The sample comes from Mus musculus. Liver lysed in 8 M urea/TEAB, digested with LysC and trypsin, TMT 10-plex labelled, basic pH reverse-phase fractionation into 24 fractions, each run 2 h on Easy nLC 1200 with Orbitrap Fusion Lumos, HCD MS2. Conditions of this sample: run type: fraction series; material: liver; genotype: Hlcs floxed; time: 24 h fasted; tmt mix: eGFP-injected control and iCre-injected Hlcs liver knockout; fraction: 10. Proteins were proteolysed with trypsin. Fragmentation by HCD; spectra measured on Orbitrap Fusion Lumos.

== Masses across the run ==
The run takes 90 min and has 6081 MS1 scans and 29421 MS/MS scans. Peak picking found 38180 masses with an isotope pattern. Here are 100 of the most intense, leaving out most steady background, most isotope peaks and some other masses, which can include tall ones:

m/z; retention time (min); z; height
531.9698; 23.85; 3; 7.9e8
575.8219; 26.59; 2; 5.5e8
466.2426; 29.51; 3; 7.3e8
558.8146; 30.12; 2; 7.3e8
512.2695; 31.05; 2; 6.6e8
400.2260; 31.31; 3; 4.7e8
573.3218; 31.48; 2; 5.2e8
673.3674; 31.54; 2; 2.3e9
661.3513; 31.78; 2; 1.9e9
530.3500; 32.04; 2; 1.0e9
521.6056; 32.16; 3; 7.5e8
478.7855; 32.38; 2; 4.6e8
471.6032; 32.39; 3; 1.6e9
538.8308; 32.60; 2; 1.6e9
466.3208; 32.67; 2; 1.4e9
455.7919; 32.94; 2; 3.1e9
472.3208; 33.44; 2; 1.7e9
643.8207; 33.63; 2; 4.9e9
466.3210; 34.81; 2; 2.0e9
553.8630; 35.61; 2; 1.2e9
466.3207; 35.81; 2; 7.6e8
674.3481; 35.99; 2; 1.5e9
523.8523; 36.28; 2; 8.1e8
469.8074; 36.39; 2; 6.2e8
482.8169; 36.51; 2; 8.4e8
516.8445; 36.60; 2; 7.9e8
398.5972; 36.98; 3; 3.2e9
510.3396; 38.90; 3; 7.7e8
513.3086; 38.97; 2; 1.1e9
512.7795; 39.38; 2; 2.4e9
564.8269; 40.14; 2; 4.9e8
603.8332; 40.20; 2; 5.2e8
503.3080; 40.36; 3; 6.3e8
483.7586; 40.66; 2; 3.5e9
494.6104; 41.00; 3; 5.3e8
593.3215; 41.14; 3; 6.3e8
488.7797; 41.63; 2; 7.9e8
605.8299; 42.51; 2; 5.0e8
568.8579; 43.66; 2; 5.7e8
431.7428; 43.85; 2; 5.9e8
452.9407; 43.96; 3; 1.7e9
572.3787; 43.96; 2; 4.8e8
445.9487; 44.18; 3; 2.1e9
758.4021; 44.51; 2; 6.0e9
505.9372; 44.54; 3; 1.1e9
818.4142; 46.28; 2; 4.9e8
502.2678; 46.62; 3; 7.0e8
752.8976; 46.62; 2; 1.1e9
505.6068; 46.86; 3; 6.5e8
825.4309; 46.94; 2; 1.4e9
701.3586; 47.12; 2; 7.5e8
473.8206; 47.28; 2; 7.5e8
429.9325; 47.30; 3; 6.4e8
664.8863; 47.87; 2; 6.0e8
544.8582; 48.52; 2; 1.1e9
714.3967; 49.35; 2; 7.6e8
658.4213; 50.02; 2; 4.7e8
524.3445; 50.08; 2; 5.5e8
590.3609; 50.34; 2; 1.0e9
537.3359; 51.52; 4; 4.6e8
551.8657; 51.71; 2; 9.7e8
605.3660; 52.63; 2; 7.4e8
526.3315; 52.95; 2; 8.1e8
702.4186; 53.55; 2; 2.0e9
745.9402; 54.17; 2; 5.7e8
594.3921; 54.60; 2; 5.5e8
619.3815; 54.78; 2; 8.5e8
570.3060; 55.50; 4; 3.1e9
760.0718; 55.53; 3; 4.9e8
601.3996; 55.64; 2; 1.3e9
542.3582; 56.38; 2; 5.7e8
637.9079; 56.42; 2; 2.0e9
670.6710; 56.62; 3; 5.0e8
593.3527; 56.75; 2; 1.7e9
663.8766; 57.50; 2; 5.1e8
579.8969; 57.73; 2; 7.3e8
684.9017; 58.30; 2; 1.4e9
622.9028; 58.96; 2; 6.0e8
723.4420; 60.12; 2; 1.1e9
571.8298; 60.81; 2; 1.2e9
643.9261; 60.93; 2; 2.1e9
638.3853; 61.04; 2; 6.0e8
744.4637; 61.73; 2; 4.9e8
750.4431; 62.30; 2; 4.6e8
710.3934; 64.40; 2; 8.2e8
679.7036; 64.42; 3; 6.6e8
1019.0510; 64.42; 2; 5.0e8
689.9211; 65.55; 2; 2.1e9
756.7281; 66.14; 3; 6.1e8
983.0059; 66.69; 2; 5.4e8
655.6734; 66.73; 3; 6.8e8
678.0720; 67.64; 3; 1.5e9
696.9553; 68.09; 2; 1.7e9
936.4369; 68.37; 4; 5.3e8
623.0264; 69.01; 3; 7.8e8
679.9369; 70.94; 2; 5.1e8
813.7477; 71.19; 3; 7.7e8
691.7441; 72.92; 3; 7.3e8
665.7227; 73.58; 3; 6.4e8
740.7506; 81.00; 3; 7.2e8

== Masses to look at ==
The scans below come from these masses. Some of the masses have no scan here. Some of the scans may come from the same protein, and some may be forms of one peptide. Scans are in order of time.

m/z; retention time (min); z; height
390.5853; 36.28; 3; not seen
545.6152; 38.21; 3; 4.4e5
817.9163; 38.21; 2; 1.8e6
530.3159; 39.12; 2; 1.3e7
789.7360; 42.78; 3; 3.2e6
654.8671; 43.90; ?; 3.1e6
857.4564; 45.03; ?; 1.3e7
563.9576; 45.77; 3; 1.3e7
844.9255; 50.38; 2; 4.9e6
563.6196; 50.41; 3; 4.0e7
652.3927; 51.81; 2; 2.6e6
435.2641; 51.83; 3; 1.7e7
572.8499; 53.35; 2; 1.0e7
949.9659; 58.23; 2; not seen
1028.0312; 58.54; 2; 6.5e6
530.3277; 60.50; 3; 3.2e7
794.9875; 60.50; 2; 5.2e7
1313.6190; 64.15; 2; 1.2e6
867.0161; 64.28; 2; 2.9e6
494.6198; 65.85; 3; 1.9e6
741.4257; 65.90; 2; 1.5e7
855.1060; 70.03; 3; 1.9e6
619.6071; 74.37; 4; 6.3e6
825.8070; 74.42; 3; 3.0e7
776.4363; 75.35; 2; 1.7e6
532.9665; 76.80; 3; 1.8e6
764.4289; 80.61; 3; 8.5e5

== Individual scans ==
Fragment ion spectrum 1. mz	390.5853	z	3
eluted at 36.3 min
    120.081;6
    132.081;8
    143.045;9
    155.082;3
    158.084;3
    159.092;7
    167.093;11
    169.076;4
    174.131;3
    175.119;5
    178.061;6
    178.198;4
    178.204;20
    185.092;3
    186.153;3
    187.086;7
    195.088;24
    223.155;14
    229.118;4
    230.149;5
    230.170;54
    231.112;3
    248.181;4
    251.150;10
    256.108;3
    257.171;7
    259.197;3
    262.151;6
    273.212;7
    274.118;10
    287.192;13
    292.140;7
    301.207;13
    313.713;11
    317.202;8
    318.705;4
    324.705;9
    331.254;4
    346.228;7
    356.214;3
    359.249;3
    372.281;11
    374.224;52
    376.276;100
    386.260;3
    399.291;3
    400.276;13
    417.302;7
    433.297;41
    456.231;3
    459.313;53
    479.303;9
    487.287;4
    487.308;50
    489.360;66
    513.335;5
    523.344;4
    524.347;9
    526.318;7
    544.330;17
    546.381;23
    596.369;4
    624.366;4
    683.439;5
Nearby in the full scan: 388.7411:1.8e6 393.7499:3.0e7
Candidate sequences: {"[TMT6plex]-SGLGHLK[TMT6plex]": "fairly confident, 85%", "[TMT6plex]-SGLHLGK[TMT6plex]": "doubtful, 10%"}
The fragments do not clearly separate these candidates.
Protein: Putative Polycomb group protein ASXL3 (Asxl3, Q8C4A5)
Peak labels for the leading candidate:
- int. GH-CO, 167.093
- int. GH, 195.088
- int. HL-CO, 223.155
- whole tag, 230.170
- int. HL, 251.150
- y_3^2, 313.713
- b_1, 317.202
- a_2, 346.228
- b_2-H2O, 356.214
- y_1-NH3, 359.249
- b_2, 374.224
- y_1, 376.276
- a_3, 459.313
- b_3, 487.308
- y_2, 489.360
- b_4-H2O, 526.318
- b_4, 544.330
- y_4, 683.439

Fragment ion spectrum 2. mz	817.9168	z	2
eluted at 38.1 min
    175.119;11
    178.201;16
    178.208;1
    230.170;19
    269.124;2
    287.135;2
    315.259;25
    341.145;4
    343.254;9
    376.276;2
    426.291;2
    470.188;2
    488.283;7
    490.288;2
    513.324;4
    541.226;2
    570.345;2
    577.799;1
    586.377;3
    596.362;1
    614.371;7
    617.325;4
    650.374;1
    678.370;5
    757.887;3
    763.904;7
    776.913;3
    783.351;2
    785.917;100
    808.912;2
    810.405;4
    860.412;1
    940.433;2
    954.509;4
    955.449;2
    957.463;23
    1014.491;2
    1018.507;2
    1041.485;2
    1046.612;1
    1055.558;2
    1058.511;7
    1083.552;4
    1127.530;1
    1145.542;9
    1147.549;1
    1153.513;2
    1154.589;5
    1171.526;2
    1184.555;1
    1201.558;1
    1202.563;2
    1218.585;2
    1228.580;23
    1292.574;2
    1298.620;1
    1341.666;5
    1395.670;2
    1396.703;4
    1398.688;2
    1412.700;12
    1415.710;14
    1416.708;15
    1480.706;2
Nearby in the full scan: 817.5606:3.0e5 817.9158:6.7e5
Candidate sequences: {"[TMT6plex]-IM[Oxidation]STPGGEEAIER": "confident, 99%"}
Protein: Kinesin-like protein KIF1B (Kif1b, Q60575)
Peak labels:
- y_1, 175.119
- whole tag, 230.170
- y_2-NH3, 287.135
- a_1, 315.259
- int. PGGE, 341.145
- b_1, 343.254
- b_2-CH4SO, 426.291
- int. PGGEE, 470.188
- y_4, 488.283
- b_2, 490.288
- b_3-CH4SO, 513.324
- int. PGGEEA, 541.226
- b_4-CH4SO, 614.371
- y_5, 617.325
- a_4, 650.374
- b_4, 678.370
- prec-CH4SO^2, 785.917
- prec-H2O^2, 808.912
- y_8, 860.412
- y_9-NH3, 940.433
- b_8-CH4SO, 954.509
- y_9, 957.463
- b_8, 1018.507
- y_10-NH3, 1041.485
- y_10, 1058.511
- b_9-CH4SO, 1083.552
- y_11-H2O, 1127.530
- y_11, 1145.542
- b_9, 1147.549
- b_10-CH4SO, 1154.589
- b_10, 1218.585
- y_12-CH4SO, 1228.580
- y_12, 1292.574

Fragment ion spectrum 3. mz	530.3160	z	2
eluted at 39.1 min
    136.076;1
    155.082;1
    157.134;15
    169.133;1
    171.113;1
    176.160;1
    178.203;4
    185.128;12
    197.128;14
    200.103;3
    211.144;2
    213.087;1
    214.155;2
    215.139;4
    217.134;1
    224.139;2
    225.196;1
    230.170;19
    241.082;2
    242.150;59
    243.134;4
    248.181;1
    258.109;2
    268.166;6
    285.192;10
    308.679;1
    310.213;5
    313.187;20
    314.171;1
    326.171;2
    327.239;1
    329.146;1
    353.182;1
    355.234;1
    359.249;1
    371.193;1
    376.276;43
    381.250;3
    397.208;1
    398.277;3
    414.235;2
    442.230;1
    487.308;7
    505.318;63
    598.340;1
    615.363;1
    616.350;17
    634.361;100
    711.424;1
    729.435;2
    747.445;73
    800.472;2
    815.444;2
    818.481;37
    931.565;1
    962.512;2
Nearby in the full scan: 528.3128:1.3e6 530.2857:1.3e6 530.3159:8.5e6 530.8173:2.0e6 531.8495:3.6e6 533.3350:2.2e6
Candidate sequences: {"GALALEEK[TMT6plex]": "confident, 99%"}
Protein: Myosin-9 (Myh9, Q8VDD5)
Peak labels:
- int. AL-CO, 157.134
- int. AL, 185.128
- a_3, 214.155
- int. LE-CO, 215.139
- b_3-H2O, 224.139
- whole tag, 230.170
- b_3, 242.150
- int. LE, 243.134
- a_4, 285.192
- b_4, 313.187
- int. ALE, 314.171
- y_1-NH3, 359.249
- y_1, 376.276
- y_2-H2O, 487.308
- y_2, 505.318
- y_3-H2O, 616.350
- y_3, 634.361
- y_4-H2O, 729.435
- y_4, 747.445
- y_5-H2O, 800.472
- y_5, 818.481
- y_6, 931.565

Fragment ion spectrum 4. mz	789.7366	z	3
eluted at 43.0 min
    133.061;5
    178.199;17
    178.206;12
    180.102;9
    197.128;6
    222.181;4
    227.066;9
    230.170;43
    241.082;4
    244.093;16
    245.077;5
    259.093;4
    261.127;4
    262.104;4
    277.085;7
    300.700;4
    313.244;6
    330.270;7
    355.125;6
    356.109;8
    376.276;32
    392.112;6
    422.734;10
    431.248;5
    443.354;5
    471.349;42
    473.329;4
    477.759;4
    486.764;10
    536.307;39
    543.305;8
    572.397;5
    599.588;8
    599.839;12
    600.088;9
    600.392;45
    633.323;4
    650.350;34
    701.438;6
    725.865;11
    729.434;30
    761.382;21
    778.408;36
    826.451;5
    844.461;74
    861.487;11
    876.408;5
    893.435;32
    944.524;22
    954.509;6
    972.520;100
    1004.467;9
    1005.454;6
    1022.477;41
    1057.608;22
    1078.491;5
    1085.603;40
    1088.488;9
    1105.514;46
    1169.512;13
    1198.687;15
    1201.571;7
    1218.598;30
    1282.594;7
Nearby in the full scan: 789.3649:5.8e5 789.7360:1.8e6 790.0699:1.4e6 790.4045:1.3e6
Candidate sequences: {"K[TMT6plex]LEEDQIIM[Oxidation]EDQNC[Carbamidomethyl]K[TMT6plex]": "fairly confident, 95%"}
Protein: Myosin-9 (Myh9, Q8VDD5)
Peak labels:
- int. ED-H2O, 227.066
- whole tag, 230.170
- int. EE-H2O, 241.082
- int. DQ, 244.093
- int. ED, 245.077
- int. EE, 259.093
- int. IM[Oxidation], 261.127
- int. M[Oxidation]E, 277.085
- b_3^2, 300.700
- a_1, 330.270
- y_1, 376.276
- int. M[Oxidation]ED, 392.112
- b_5^2, 422.734
- a_2, 443.354
- b_2, 471.349
- b_6-H2O^2, 477.759
- b_6^2, 486.764
- y_2, 536.307
- b_7^2, 543.305
- a_3, 572.397
- b_3, 600.392
- y_3-NH3, 633.323
- y_3, 650.350
- a_4, 701.438
- b_4, 729.434
- y_4-NH3, 761.382
- y_4, 778.408
- b_5-H2O, 826.451
- b_5, 844.461
- y_5-NH3, 876.408
- y_5, 893.435
- a_6, 944.524
- b_6-H2O, 954.509
- b_6, 972.520
- y_6-H2O, 1004.467
- y_6, 1022.477
- a_7, 1057.608
- b_7, 1085.603
- y_7-CH4SO, 1105.514
- y_7, 1169.512
- b_8, 1198.687
- y_8-CH4SO, 1218.598
- y_8, 1282.594

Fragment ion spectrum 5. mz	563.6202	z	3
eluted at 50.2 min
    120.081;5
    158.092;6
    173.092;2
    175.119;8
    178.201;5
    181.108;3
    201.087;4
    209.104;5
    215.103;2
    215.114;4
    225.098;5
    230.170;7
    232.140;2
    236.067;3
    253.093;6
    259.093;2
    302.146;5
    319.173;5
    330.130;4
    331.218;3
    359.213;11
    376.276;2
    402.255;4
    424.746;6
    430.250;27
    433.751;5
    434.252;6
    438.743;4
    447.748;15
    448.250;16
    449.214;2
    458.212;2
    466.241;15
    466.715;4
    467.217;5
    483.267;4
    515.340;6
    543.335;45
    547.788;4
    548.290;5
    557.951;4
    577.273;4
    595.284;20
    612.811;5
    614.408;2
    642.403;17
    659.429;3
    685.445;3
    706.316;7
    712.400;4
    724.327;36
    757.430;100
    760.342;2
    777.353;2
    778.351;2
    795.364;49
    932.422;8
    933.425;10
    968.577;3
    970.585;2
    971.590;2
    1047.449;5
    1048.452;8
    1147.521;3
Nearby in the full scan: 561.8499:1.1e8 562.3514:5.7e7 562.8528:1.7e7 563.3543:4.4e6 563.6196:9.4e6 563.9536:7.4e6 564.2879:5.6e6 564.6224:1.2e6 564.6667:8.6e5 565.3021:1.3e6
Candidate sequences: {"[TMT6plex]-EALVDHAEEFSGR": "confident, 99%"}
Protein: Cytochrome P450 2A12 (Cyp2a12, P56593)
Peak labels:
- imm F, 120.081
- y_1-NH3, 158.092
- int. AE-CO, 173.092
- y_1, 175.119
- int. HA-CO, 181.108
- int. AE, 201.087
- int. HA, 209.104
- int. VD, 215.103
- y_2-NH3, 215.114
- int. DH-CO, 225.098
- whole tag, 230.170
- y_2, 232.140
- int. DH, 253.093
- int. EE, 259.093
- y_3-NH3, 302.146
- y_3, 319.173
- int. AEE, 330.130
- a_1, 331.218
- b_1, 359.213
- a_2, 402.255
- b_2, 430.250
- b_6-H2O^2, 438.743
- b_6^2, 447.748
- b_6^2 isotope, 448.250
- y_4-NH3, 449.214
- y_4, 466.241
- y_8^2, 466.715
- b_7^2, 483.267
- a_3, 515.340
- b_3, 543.335
- b_8^2, 547.788
- y_5-H2O, 577.273
- y_5, 595.284
- a_4, 614.408
- b_4, 642.403
- y_6-H2O, 706.316
- y_6, 724.327
- b_5, 757.430
- y_7-H2O, 777.353
- y_7, 795.364
- y_8, 932.422
- y_9, 1047.449

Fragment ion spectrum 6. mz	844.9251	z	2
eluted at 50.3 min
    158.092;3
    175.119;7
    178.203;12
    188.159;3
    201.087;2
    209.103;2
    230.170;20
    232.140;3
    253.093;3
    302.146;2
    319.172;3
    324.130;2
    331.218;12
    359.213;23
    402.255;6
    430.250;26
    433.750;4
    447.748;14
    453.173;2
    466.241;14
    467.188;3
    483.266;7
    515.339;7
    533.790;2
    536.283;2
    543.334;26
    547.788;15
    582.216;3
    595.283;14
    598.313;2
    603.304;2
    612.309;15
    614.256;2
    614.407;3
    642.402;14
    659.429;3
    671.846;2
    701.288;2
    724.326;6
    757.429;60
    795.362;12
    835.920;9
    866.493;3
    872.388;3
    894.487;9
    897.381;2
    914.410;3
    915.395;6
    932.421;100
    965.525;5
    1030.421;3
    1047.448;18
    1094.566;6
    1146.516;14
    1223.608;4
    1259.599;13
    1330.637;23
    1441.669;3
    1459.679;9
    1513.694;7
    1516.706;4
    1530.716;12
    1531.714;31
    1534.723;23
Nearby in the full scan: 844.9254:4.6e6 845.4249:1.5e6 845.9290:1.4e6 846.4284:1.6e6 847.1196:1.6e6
Same neutral mass as scan 5, in a different charge state and at about the same time. Shared peaks include that scan's y_2, y_3, y_4, y_5, y_6, y_7, y_8 and y_9.
Candidate sequences: {"[TMT6plex]-EALVDHAEEFSGR": "confident, 99%"}
Protein: Cytochrome P450 2A12 (Cyp2a12, P56593)
Peak labels:
- y_1-NH3, 158.092
- y_1, 175.119
- int. AE, 201.087
- int. HA, 209.103
- whole tag, 230.170
- y_2, 232.140
- int. DH, 253.093
- y_3-NH3, 302.146
- y_3, 319.172
- int. DHA, 324.130
- a_1, 331.218
- b_1, 359.213
- a_2, 402.255
- b_2, 430.250
- b_6^2, 447.748
- int. DHAE, 453.173
- y_4, 466.241
- int. HAEE, 467.188
- b_7^2, 483.266
- a_3, 515.339
- b_3, 543.334
- b_8^2, 547.788
- y_5, 595.283
- b_9-H2O^2, 603.304
- b_9^2, 612.309
- a_4, 614.407
- b_4, 642.402
- y_6, 724.326
- b_5, 757.429
- y_7, 795.362
- prec-H2O^2, 835.920
- a_6, 866.493
- b_6, 894.487
- y_8-H2O, 914.410
- y_8-NH3, 915.395
- y_8, 932.421
- b_7, 965.525
- y_9-NH3, 1030.421
- y_9, 1047.448
- b_8, 1094.566
- y_10, 1146.516
- b_9, 1223.608
- y_11, 1259.599
- y_12, 1330.637

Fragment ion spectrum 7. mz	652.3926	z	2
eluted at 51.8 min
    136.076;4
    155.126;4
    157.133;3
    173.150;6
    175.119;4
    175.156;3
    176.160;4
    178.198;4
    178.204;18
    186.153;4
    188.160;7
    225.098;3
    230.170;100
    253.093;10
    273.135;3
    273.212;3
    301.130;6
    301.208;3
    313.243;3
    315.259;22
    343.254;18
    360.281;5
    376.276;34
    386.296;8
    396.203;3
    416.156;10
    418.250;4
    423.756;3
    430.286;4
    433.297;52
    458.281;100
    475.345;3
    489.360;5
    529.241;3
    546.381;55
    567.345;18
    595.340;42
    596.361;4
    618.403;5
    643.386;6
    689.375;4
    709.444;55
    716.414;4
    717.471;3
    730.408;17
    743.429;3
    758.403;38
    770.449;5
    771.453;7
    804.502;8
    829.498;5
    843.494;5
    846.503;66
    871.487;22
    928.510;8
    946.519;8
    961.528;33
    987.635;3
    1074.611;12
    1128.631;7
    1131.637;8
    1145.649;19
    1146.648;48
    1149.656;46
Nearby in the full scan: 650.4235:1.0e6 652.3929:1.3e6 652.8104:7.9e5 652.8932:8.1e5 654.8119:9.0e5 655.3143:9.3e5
Candidate sequences: {"[TMT6plex]-IDHYLGK[TMT6plex]": "confident, 99%"}
Protein: Glucose-6-phosphate 1-dehydrogenase X (G6pdx, Q00612)
Peak labels:
- imm Y, 136.076
- int. DH-CO, 225.098
- whole tag, 230.170
- int. DH, 253.093
- int. HY-CO, 273.135
- int. HY, 301.130
- a_1, 315.259
- b_1, 343.254
- y_1, 376.276
- int. DHY, 416.156
- y_5^2, 423.756
- a_2, 430.286
- y_2, 433.297
- b_2, 458.281
- int. DHYL, 529.241
- y_3, 546.381
- a_3, 567.345
- b_3, 595.340
- prec-H2O^2, 643.386
- y_4, 709.444
- a_4, 730.408
- b_4, 758.403
- a_5, 843.494
- y_5, 846.503
- b_5, 871.487
- b_6, 928.510
- y_6, 961.528

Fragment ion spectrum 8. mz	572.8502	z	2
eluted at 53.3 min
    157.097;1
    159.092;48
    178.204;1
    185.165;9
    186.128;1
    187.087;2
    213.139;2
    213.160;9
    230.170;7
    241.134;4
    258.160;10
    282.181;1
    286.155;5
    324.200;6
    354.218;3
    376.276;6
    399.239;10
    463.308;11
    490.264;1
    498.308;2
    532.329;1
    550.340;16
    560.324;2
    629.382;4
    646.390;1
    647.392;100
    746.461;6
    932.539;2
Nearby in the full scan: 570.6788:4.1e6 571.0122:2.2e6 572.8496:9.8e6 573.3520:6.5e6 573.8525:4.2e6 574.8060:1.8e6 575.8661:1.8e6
Candidate sequences: {"LVWVPSSK[TMT6plex]": "confident, 99%"}
Protein: Myosin-9 (Myh9, Q8VDD5)
Peak labels:
- imm W, 159.092
- a_2, 185.165
- b_2, 213.160
- whole tag, 230.170
- int. VW-CO, 258.160
- int. VW, 286.155
- y_4^2, 324.200
- y_1, 376.276
- b_3, 399.239
- y_2, 463.308
- b_4, 498.308
- y_3-H2O, 532.329
- y_3, 550.340
- y_4-H2O, 629.382
- y_4, 647.392
- y_5, 746.461
- y_6, 932.539

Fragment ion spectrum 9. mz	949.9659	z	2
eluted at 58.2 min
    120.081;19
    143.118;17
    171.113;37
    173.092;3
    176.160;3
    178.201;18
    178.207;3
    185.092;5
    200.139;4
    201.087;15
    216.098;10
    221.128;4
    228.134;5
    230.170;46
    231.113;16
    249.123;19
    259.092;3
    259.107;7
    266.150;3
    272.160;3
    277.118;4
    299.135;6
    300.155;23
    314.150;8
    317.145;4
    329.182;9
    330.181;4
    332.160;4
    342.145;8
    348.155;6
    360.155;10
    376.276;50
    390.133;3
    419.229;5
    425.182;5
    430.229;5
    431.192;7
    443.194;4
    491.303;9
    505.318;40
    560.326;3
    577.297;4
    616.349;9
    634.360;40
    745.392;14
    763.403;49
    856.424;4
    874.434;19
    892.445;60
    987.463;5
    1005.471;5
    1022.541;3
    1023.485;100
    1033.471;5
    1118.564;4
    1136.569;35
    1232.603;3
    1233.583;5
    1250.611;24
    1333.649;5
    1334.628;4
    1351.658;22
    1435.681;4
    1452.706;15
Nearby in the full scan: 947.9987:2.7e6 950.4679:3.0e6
Candidate sequences: {"VAEFTTNLMEEEEK[TMT6plex]": "confident, 99%"}
Protein: Myosin-9 (Myh9, Q8VDD5)
Peak labels:
- imm F, 120.081
- a_2, 143.118
- b_2, 171.113
- int. AE-CO, 173.092
- int. NL-CO, 200.139
- int. AE, 201.087
- int. TN, 216.098
- int. FT-CO, 221.128
- int. NL, 228.134
- whole tag, 230.170
- int. FT-H2O, 231.113
- int. FT, 249.123
- int. EE, 259.092
- int. EF-H2O, 259.107
- a_3, 272.160
- int. EF, 277.118
- int. TTN-H2O, 299.135
- b_3, 300.155
- int. TTN, 317.145
- int. TNL, 329.182
- int. AEF, 348.155
- y_1, 376.276
- int. MEE, 390.133
- int. TTNL, 430.229
- y_2, 505.318
- y_3-H2O, 616.349
- y_3, 634.360
- y_4-H2O, 745.392
- y_4, 763.403
- y_5-H2O, 874.434
- y_5, 892.445
- y_6-H2O, 1005.471
- y_6, 1023.485
- y_7-H2O, 1118.564
- y_7, 1136.569
- y_8-H2O, 1232.603
- y_8-NH3, 1233.583
- y_8, 1250.611
- y_9-H2O, 1333.649
- y_9-NH3, 1334.628
- y_9, 1351.658
- y_10-NH3, 1435.681
- y_10, 1452.706

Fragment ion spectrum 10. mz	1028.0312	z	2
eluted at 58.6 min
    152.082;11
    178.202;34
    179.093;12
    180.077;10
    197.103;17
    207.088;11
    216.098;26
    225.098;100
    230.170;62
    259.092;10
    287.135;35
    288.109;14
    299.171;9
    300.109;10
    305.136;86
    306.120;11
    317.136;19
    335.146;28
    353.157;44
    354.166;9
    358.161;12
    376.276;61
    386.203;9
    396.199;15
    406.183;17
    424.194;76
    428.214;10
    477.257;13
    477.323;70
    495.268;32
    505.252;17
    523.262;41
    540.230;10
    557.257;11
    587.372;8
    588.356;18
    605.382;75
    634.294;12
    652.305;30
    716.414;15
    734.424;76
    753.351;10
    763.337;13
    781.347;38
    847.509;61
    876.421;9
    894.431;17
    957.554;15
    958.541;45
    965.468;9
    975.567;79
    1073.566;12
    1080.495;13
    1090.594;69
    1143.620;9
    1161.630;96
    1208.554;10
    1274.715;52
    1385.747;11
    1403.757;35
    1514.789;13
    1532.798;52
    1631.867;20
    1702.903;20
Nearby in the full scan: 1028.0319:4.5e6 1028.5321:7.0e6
Candidate sequences: {"HSQAVEELADQLEQTK[TMT6plex]": "confident, 99%"}
Protein: Myosin-9 (Myh9, Q8VDD5)
Peak labels:
- a_2, 197.103
- b_2-H2O, 207.088
- int. SQ, 216.098
- b_2, 225.098
- whole tag, 230.170
- int. EE, 259.092
- int. SQA, 287.135
- int. QAV, 299.171
- b_3-H2O, 335.146
- b_3, 353.157
- int. VEE, 358.161
- y_1, 376.276
- int. SQAV, 386.203
- a_4, 396.199
- b_4-H2O, 406.183
- b_4, 424.194
- int. QAVE, 428.214
- y_2, 477.323
- a_5, 495.268
- b_5-H2O, 505.252
- b_5, 523.262
- y_3-H2O, 587.372
- y_3-NH3, 588.356
- y_3, 605.382
- b_6-H2O, 634.294
- b_6, 652.305
- y_4-H2O, 716.414
- y_4, 734.424
- a_7, 753.351
- b_7-H2O, 763.337
- b_7, 781.347
- y_5, 847.509
- b_8-H2O, 876.421
- b_8, 894.431
- y_6-H2O, 957.554
- y_6-NH3, 958.541
- b_9, 965.468
- y_6, 975.567
- y_7-NH3, 1073.566
- b_10, 1080.495
- y_7, 1090.594
- y_8-H2O, 1143.620
- y_8, 1161.630
- b_11, 1208.554
- y_9, 1274.715
- y_10-H2O, 1385.747
- y_10, 1403.757
- y_11-H2O, 1514.789
- y_11, 1532.798
- y_12, 1631.867
- y_13, 1702.903

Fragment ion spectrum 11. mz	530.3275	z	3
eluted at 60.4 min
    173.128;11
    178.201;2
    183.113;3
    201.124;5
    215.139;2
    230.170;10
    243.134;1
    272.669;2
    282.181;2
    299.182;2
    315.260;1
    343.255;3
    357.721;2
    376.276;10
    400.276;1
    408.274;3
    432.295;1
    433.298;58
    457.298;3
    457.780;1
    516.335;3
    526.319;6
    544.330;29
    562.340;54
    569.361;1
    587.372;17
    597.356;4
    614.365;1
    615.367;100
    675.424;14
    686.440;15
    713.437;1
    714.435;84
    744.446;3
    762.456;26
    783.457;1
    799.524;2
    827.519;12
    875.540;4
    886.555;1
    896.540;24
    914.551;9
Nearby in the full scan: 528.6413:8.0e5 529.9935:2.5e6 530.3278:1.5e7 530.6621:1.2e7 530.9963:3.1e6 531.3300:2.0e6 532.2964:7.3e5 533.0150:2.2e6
Candidate sequences: {"[TMT6plex]-LGGSAVISLEGK[TMT6plex]": "confident, 99%"}
Protein: Cofilin-1 (Cfl1, P18760)
Peak labels:
- int. IS-CO, 173.128
- int. IS-H2O, 183.113
- int. IS, 201.124
- int. LE-CO, 215.139
- whole tag, 230.170
- int. LE, 243.134
- y_3-H2O^2, 272.669
- a_1, 315.260
- b_1, 343.255
- y_1, 376.276
- b_2, 400.276
- y_2, 433.298
- b_3, 457.298
- a_4, 516.335
- b_4-H2O, 526.319
- b_4, 544.330
- y_3, 562.340
- a_5, 587.372
- b_5-H2O, 597.356
- b_5, 615.367
- y_4, 675.424
- a_6, 686.440
- b_6, 714.435
- y_5-H2O, 744.446
- y_5, 762.456
- a_7, 799.524
- b_7, 827.519
- y_6, 875.540
- a_8, 886.555
- b_8-H2O, 896.540
- b_8, 914.551

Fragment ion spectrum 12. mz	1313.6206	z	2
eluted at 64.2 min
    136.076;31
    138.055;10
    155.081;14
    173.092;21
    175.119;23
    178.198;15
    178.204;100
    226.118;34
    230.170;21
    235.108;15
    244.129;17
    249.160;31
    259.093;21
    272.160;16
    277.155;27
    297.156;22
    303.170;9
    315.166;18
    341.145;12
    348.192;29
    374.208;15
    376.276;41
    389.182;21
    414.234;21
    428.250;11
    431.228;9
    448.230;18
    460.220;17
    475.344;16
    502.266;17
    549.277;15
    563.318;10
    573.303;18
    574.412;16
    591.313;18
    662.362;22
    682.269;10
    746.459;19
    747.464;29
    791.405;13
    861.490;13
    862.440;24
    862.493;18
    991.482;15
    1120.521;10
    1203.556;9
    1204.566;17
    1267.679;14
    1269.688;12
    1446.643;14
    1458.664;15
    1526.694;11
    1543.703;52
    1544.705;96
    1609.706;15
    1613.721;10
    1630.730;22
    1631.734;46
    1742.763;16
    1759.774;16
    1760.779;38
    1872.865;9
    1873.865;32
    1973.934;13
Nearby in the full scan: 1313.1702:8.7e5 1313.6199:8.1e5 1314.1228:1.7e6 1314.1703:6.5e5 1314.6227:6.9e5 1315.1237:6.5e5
Candidate sequences: {"LYAATAVIESPGGEM[Oxidation]EEAELTSWR": "leaning, 75%", "LYAATAVIESP[Oxidation]GGEMEEAELTSWR": "doubtful, 15%"}
Too few site-determining ions to place the modification firmly.
Protein: Complement C4-B (C4b, P01029) (or a close relative)
Peak labels for the leading candidate:
- imm Y, 136.076
- y_1, 175.119
- int. AAT-H2O, 226.118
- int. AAT, 244.129
- a_2, 249.160
- int. TAV, 272.160
- b_2, 277.155
- int. AATA, 315.166
- int. PGGE, 341.145
- b_3, 348.192
- y_3, 448.230
- b_5-H2O, 502.266
- y_4, 549.277
- a_6, 563.318
- b_6-H2O, 573.303
- b_6, 591.313
- y_5, 662.362
- y_6, 791.405
- y_7, 862.440
- y_8, 991.482
- y_9, 1120.521
- y_10-CH4SO, 1203.556
- y_13-CH4SO, 1446.643
- y_14-CH4SO, 1543.703
- y_14-CH4SO isotope, 1544.705
- y_15-CH4SO, 1630.730
- y_16-CH4SO, 1759.774
- y_17-CH4SO, 1872.865

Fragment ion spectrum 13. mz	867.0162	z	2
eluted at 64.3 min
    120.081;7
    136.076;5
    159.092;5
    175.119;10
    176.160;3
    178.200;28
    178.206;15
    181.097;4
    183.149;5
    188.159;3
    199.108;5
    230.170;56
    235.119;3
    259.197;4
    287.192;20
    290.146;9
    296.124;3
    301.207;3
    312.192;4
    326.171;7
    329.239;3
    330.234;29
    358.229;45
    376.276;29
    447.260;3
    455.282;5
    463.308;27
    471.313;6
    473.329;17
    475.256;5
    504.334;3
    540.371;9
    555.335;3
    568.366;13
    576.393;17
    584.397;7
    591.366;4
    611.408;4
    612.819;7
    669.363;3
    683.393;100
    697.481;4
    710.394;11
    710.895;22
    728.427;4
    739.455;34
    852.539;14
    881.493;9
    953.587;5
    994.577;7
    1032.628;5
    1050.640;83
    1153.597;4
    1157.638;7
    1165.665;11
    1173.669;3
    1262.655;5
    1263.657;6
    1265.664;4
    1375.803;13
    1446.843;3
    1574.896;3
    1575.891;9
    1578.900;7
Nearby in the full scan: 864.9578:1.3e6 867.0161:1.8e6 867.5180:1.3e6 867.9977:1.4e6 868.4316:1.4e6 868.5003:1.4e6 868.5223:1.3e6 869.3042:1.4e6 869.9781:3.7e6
Candidate sequences: {"[TMT6plex]-GAPIDPTIYLSK[TMT6plex]": "confident, 99%"}
Protein: Cytochrome P450 2A12 (Cyp2a12, P56593)
Peak labels:
- imm Y, 136.076
- int. PT-H2O, 181.097
- int. PT, 199.108
- whole tag, 230.170
- a_1, 259.197
- b_1, 287.192
- int. PTI, 312.192
- int. PID, 326.171
- a_2, 330.234
- b_2, 358.229
- y_1, 376.276
- b_3, 455.282
- y_2, 463.308
- int. PTIY, 475.256
- a_4, 540.371
- b_4, 568.366
- y_3, 576.393
- b_5, 683.393
- y_4, 739.455
- y_5, 852.539
- b_7, 881.493
- y_6, 953.587
- b_8, 994.577
- y_7-H2O, 1032.628
- y_7, 1050.640
- b_9, 1157.638
- y_8, 1165.665
- y_10, 1375.803
- y_11, 1446.843

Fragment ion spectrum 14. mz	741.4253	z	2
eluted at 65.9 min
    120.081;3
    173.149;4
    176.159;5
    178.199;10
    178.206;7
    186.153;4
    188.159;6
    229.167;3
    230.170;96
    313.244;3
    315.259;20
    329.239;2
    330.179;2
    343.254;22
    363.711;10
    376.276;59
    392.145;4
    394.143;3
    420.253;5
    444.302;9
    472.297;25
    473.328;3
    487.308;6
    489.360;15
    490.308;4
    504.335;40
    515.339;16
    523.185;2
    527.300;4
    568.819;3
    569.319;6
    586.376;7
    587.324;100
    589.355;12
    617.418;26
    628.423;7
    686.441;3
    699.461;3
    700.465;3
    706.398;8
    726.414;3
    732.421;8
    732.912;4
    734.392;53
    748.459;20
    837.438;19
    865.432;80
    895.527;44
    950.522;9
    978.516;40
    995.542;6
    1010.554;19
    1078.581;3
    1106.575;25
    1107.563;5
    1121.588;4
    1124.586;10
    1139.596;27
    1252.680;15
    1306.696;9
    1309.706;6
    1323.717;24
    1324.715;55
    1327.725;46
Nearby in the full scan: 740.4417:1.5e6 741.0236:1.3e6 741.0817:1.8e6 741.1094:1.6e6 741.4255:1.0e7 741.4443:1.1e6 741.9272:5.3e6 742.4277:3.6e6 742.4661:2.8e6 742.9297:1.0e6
Candidate sequences: {"[TMT6plex]-LEDFMIQK[TMT6plex]": "confident, 99%"}
Protein: Cytochrome P450 2A12 (Cyp2a12, P56593)
Peak labels:
- imm F, 120.081
- whole tag, 230.170
- a_1, 315.259
- b_1, 343.254
- y_1, 376.276
- int. EDF, 392.145
- int. DFM, 394.143
- a_2, 444.302
- b_2, 472.297
- y_2-NH3, 487.308
- y_2, 504.335
- int. EDFM, 523.185
- b_3, 587.324
- y_3, 617.418
- a_4, 706.398
- prec-H2O^2, 732.421
- prec-NH3^2, 732.912
- b_4, 734.392
- y_4, 748.459
- a_5, 837.438
- b_5, 865.432
- y_5, 895.527
- a_6, 950.522
- b_6, 978.516
- y_6, 1010.554
- a_7, 1078.581
- b_7, 1106.575
- y_7-H2O, 1121.588
- y_7, 1139.596

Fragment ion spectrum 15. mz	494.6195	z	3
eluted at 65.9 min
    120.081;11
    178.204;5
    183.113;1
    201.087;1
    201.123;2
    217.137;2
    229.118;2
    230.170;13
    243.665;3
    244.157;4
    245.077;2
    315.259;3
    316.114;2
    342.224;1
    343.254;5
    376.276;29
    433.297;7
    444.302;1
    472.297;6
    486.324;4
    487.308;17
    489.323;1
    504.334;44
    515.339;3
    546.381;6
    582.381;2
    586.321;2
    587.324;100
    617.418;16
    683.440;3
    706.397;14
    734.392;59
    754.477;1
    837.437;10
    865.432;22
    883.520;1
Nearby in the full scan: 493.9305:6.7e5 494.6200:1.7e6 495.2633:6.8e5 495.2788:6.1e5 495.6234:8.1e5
The same neutral mass as scan 14, at another charge and at about the same time. Recurring here: that scan's b_1, b_2, b_3, b_4, b_5, y_1, y_2 and y_3.
Candidate sequences: {"[TMT6plex]-LEDFMIQK[TMT6plex]": "confident, 99%"}
Protein: Cytochrome P450 2A12 (Cyp2a12, P56593)
Peak labels:
- imm F, 120.081
- whole tag, 230.170
- y_2-NH3^2, 244.157
- int. ED, 245.077
- a_1, 315.259
- b_1, 343.254
- y_1, 376.276
- a_2, 444.302
- b_2, 472.297
- y_2-H2O, 486.324
- y_2-NH3, 487.308
- y_2, 504.334
- b_3, 587.324
- y_3, 617.418
- a_4, 706.397
- b_4, 734.392
- a_5, 837.437
- b_5, 865.432

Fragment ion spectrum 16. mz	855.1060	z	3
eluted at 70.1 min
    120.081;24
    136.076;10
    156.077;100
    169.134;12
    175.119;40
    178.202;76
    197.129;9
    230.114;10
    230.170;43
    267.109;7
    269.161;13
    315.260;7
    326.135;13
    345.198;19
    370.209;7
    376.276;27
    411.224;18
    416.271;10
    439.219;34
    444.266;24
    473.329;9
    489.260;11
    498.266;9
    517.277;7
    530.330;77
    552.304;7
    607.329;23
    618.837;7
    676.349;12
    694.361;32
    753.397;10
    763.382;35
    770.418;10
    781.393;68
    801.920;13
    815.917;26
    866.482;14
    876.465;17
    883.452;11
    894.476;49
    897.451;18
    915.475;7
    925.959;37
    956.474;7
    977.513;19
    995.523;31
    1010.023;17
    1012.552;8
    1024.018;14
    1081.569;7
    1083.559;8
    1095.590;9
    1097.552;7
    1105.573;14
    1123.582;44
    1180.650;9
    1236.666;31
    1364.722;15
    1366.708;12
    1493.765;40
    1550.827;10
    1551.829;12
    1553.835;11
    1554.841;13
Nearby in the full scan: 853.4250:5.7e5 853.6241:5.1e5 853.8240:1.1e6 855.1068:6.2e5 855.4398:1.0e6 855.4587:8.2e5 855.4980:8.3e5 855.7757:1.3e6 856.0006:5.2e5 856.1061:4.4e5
Candidate sequences: {"[TMT6plex]-DVYSSITQLQEHYGPVFTIH": "confident, 99%"}
Protein: Cytochrome P450 2A12 (Cyp2a12, P56593)
Peak labels:
- imm F, 120.081
- imm Y, 136.076
- y_1, 156.077
- int. PV-CO, 169.134
- int. PV, 197.129
- int. TQ, 230.114
- whole tag, 230.170
- int. EH, 267.109
- y_2, 269.161
- b_1, 345.198
- y_3, 370.209
- a_2, 416.271
- b_2, 444.266
- y_4, 517.277
- b_3, 607.329
- b_4-H2O, 676.349
- b_4, 694.361
- a_5, 753.397
- b_5-H2O, 763.382
- y_7, 770.418
- b_5, 781.393
- b_12^2, 815.917
- a_6, 866.482
- b_6-H2O, 876.465
- y_15-NH3^2, 883.452
- b_6, 894.476
- b_13^2, 897.451
- y_8-H2O, 915.475
- b_14^2, 925.959
- b_7-H2O, 977.513
- b_7, 995.523
- b_16^2, 1024.018
- a_8, 1095.590
- b_17^2, 1097.552
- b_8-H2O, 1105.573
- b_8, 1123.582
- b_9, 1236.666
- b_10, 1364.722
- b_11, 1493.765

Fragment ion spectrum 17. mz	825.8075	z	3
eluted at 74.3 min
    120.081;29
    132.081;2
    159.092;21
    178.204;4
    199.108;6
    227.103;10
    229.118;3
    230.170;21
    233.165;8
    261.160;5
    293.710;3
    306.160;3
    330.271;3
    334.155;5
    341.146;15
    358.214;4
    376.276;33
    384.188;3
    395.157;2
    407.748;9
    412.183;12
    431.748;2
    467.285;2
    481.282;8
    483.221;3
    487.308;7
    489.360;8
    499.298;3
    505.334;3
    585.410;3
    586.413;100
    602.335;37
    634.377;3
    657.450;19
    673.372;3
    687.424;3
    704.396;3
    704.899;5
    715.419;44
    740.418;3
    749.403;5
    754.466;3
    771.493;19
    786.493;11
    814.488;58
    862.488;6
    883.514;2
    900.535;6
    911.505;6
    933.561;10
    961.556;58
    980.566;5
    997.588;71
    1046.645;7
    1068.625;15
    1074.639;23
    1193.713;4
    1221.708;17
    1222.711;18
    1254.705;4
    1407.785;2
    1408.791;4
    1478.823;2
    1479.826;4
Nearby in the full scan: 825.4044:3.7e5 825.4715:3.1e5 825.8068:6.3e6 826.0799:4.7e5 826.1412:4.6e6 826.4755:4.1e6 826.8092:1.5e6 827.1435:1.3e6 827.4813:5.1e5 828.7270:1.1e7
Candidate sequences: {"K[TMT6plex]EDLVFIFWAPENAPLK[TMT6plex]": "confident, 98%"}
Protein: Cofilin-1 (Cfl1, P18760)
Peak labels:
- imm F, 120.081
- imm W, 159.092
- int. PE-CO, 199.108
- int. PE, 227.103
- int. DL, 229.118
- whole tag, 230.170
- int. FI-CO, 233.165
- int. FI, 261.160
- y_3^2, 293.710
- int. FW-CO, 306.160
- a_1, 330.271
- int. FW, 334.155
- int. PEN, 341.146
- b_4^2, 358.214
- y_1, 376.276
- b_5^2, 407.748
- int. APEN, 412.183
- b_6^2, 481.282
- b_2, 487.308
- y_2, 489.360
- y_7^2, 499.298
- y_3, 586.413
- b_3, 602.335
- y_4, 657.450
- a_4, 687.424
- b_9^2, 704.396
- b_4, 715.419
- y_5-NH3, 754.466
- y_5, 771.493
- a_5, 786.493
- b_5, 814.488
- y_6-NH3, 883.514
- y_6, 900.535
- a_6, 933.561
- b_6, 961.556
- y_7-NH3, 980.566
- y_7, 997.588
- a_7, 1046.645
- y_8, 1068.625
- b_7, 1074.639
- a_8, 1193.713
- b_8, 1221.708
- b_8 isotope, 1222.711
- y_9, 1254.705
- b_9, 1407.785
- b_10, 1478.823
- b_10 isotope, 1479.826

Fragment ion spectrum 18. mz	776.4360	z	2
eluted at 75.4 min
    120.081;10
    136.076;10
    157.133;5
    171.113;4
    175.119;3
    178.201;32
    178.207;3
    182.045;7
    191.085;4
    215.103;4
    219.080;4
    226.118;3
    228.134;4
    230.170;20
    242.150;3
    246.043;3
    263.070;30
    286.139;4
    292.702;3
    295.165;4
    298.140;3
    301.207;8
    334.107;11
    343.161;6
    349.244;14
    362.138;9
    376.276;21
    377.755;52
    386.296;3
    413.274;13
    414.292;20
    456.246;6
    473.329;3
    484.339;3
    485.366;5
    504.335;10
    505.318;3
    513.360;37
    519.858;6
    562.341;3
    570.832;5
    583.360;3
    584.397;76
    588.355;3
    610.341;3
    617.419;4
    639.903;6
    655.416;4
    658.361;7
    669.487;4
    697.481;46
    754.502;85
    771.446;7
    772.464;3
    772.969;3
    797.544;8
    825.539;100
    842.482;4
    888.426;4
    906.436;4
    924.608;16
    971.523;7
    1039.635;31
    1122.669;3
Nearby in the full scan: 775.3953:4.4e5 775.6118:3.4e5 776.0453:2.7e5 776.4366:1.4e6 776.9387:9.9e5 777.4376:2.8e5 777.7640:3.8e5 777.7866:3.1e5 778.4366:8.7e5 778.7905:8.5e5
Candidate sequences: {"[TMT6plex]-ALVALGAVDM[Oxidation]ALY": "confident, 99%"}
Protein: Complement C4-B (C4b, P01029)
Peak labels:
- imm Y, 136.076
- int. VA, 171.113
- int. M[Oxidation]A-CO, 191.085
- int. VD, 215.103
- int. M[Oxidation]A, 219.080
- int. GAV, 228.134
- whole tag, 230.170
- int. ALG, 242.150
- int. DM[Oxidation], 263.070
- int. AVD, 286.139
- y_2, 295.165
- b_1, 301.207
- int. DM[Oxidation]A, 334.107
- int. GAVD, 343.161
- int. VDM[Oxidation], 362.138
- a_2, 386.296
- b_2, 414.292
- a_3, 485.366
- b_3, 513.360
- b_4, 584.397
- a_5, 669.487
- b_5, 697.481
- b_6, 754.502
- a_7, 797.544
- b_7, 825.539
- b_8, 924.608
- b_9, 1039.635
- b_10-CH4SO, 1122.669

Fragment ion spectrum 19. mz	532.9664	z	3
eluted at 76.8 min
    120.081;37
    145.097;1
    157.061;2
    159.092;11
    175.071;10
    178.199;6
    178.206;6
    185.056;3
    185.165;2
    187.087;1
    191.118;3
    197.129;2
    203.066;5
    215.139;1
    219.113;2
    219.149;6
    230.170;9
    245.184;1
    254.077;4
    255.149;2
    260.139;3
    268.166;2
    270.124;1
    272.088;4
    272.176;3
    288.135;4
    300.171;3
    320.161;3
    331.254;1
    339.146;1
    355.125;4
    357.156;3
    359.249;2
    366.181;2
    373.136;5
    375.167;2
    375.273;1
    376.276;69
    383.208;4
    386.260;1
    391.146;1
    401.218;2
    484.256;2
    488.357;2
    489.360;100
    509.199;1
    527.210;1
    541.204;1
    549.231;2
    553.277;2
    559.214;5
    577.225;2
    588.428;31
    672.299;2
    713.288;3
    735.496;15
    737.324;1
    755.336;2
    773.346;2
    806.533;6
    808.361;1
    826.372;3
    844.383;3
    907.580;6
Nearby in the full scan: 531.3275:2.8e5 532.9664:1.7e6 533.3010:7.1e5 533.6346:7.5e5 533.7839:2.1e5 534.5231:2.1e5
Candidate sequences: {"DSSTWLTAFVLK[TMT6plex]": "confident, 99%"}
Protein: Complement C4-B (C4b, P01029) (or a close relative)
Peak labels:
- imm F, 120.081
- imm W, 159.092
- a_2, 175.071
- b_2-H2O, 185.056
- int. AF-CO, 191.118
- int. LT-H2O, 197.129
- b_2, 203.066
- int. LT, 215.139
- int. AF, 219.113
- whole tag, 230.170
- y_2^2, 245.184
- int. TW-CO, 260.139
- int. TW-H2O, 270.124
- b_3-H2O, 272.088
- int. WL-CO, 272.176
- int. TW, 288.135
- int. WL, 300.171
- int. TAF, 320.161
- int. STW-H2O, 357.156
- y_1-NH3, 359.249
- b_4-H2O, 373.136
- int. STW, 375.167
- y_1, 376.276
- int. TWL-H2O, 383.208
- b_4, 391.146
- int. TWL, 401.218
- y_2, 489.360
- a_5, 549.231
- b_5-H2O, 559.214
- b_5, 577.225
- y_3, 588.428
- b_6-H2O, 672.299
- y_4, 735.496
- b_7-H2O, 773.346
- y_5, 806.533
- b_8-H2O, 844.383
- y_6, 907.580

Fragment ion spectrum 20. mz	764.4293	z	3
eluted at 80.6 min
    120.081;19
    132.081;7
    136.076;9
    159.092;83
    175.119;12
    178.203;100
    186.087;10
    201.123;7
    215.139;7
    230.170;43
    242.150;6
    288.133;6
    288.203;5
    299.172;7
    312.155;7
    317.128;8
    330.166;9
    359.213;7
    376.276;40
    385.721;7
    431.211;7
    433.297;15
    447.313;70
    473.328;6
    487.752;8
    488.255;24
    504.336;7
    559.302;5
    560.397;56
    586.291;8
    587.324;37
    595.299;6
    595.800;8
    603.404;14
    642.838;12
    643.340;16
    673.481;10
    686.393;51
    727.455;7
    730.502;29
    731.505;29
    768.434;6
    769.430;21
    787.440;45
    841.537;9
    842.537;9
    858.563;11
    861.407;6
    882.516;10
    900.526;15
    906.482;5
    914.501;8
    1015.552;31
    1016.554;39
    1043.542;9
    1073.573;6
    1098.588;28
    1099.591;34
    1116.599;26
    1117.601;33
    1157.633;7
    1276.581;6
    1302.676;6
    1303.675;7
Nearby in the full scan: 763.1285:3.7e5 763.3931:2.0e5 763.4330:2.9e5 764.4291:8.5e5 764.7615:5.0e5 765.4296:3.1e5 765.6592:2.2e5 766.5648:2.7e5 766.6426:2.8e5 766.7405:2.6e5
Candidate sequences: unassigned

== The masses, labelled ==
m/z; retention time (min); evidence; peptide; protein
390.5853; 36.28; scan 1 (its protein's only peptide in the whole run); [TMT6plex]-SGLGHLK[TMT6plex]; Asxl3 (rests on one peptide)
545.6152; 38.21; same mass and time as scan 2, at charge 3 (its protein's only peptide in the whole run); [TMT6plex]-IM[Oxidation]STPGGEEAIER; Kif1b (rests on one peptide)
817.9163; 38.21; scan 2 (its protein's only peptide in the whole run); [TMT6plex]-IM[Oxidation]STPGGEEAIER; Kif1b (rests on one peptide)
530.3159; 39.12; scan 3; GALALEEK[TMT6plex]; Myh9
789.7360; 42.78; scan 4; K[TMT6plex]LEEDQIIM[Oxidation]EDQNC[Carbamidomethyl]K[TMT6plex]; Myh9
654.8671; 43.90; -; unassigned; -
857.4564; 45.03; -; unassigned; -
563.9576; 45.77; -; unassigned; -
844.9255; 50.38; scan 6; [TMT6plex]-EALVDHAEEFSGR; Cyp2a12
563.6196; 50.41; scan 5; [TMT6plex]-EALVDHAEEFSGR; Cyp2a12
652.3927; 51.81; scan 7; [TMT6plex]-IDHYLGK[TMT6plex]; G6pdx
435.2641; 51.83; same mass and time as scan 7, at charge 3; [TMT6plex]-IDHYLGK[TMT6plex]; G6pdx
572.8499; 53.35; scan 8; LVWVPSSK[TMT6plex]; Myh9
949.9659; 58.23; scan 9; VAEFTTNLMEEEEK[TMT6plex]; Myh9
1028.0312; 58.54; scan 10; HSQAVEELADQLEQTK[TMT6plex]; Myh9
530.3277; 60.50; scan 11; [TMT6plex]-LGGSAVISLEGK[TMT6plex]; Cfl1
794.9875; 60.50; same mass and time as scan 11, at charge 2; [TMT6plex]-LGGSAVISLEGK[TMT6plex]; Cfl1
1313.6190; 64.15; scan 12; LYAATAVIESPGGEM[Oxidation]EEAELTSWR (site uncertain); C4b (or a close relative)
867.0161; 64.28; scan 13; [TMT6plex]-GAPIDPTIYLSK[TMT6plex]; Cyp2a12
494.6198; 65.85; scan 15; [TMT6plex]-LEDFMIQK[TMT6plex]; Cyp2a12
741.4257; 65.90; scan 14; [TMT6plex]-LEDFMIQK[TMT6plex]; Cyp2a12
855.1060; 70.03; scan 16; [TMT6plex]-DVYSSITQLQEHYGPVFTIH; Cyp2a12
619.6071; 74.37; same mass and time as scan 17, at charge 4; K[TMT6plex]EDLVFIFWAPENAPLK[TMT6plex]; Cfl1
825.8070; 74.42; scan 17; K[TMT6plex]EDLVFIFWAPENAPLK[TMT6plex]; Cfl1
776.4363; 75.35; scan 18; [TMT6plex]-ALVALGAVDM[Oxidation]ALY; C4b
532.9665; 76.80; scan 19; DSSTWLTAFVLK[TMT6plex]; C4b (or a close relative)
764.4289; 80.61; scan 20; unassigned; -

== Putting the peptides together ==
- Scans 3, 4, 8, 9 and 10: 5 peptides of Myosin-9 (Myh9, Q8VDD5). These scans cover residues 31-38, 975-989, 1001-1014, 1194-1209 and 1717-1724 of its 1960 residues.
- Scans 5, 6, 13, 14, 15 and 16: 4 peptides of Cytochrome P450 2A12 (Cyp2a12, P56593). These scans cover residues 52-71, 88-100, 164-175 and 243-250 of its 492 residues.
- Scans 11 and 17: 2 peptides of Cofilin-1 (Cfl1, P18760). These scans cover residues 96-112 and 153-164 of its 166 residues.
- Scans 12, 18 and 19: 3 peptides of Complement C4-B (C4b, P01029). These scans cover residues 336-359, 595-607 and 1069-1080 of its 1738 residues. 2 of the peptides could also come from a close relative.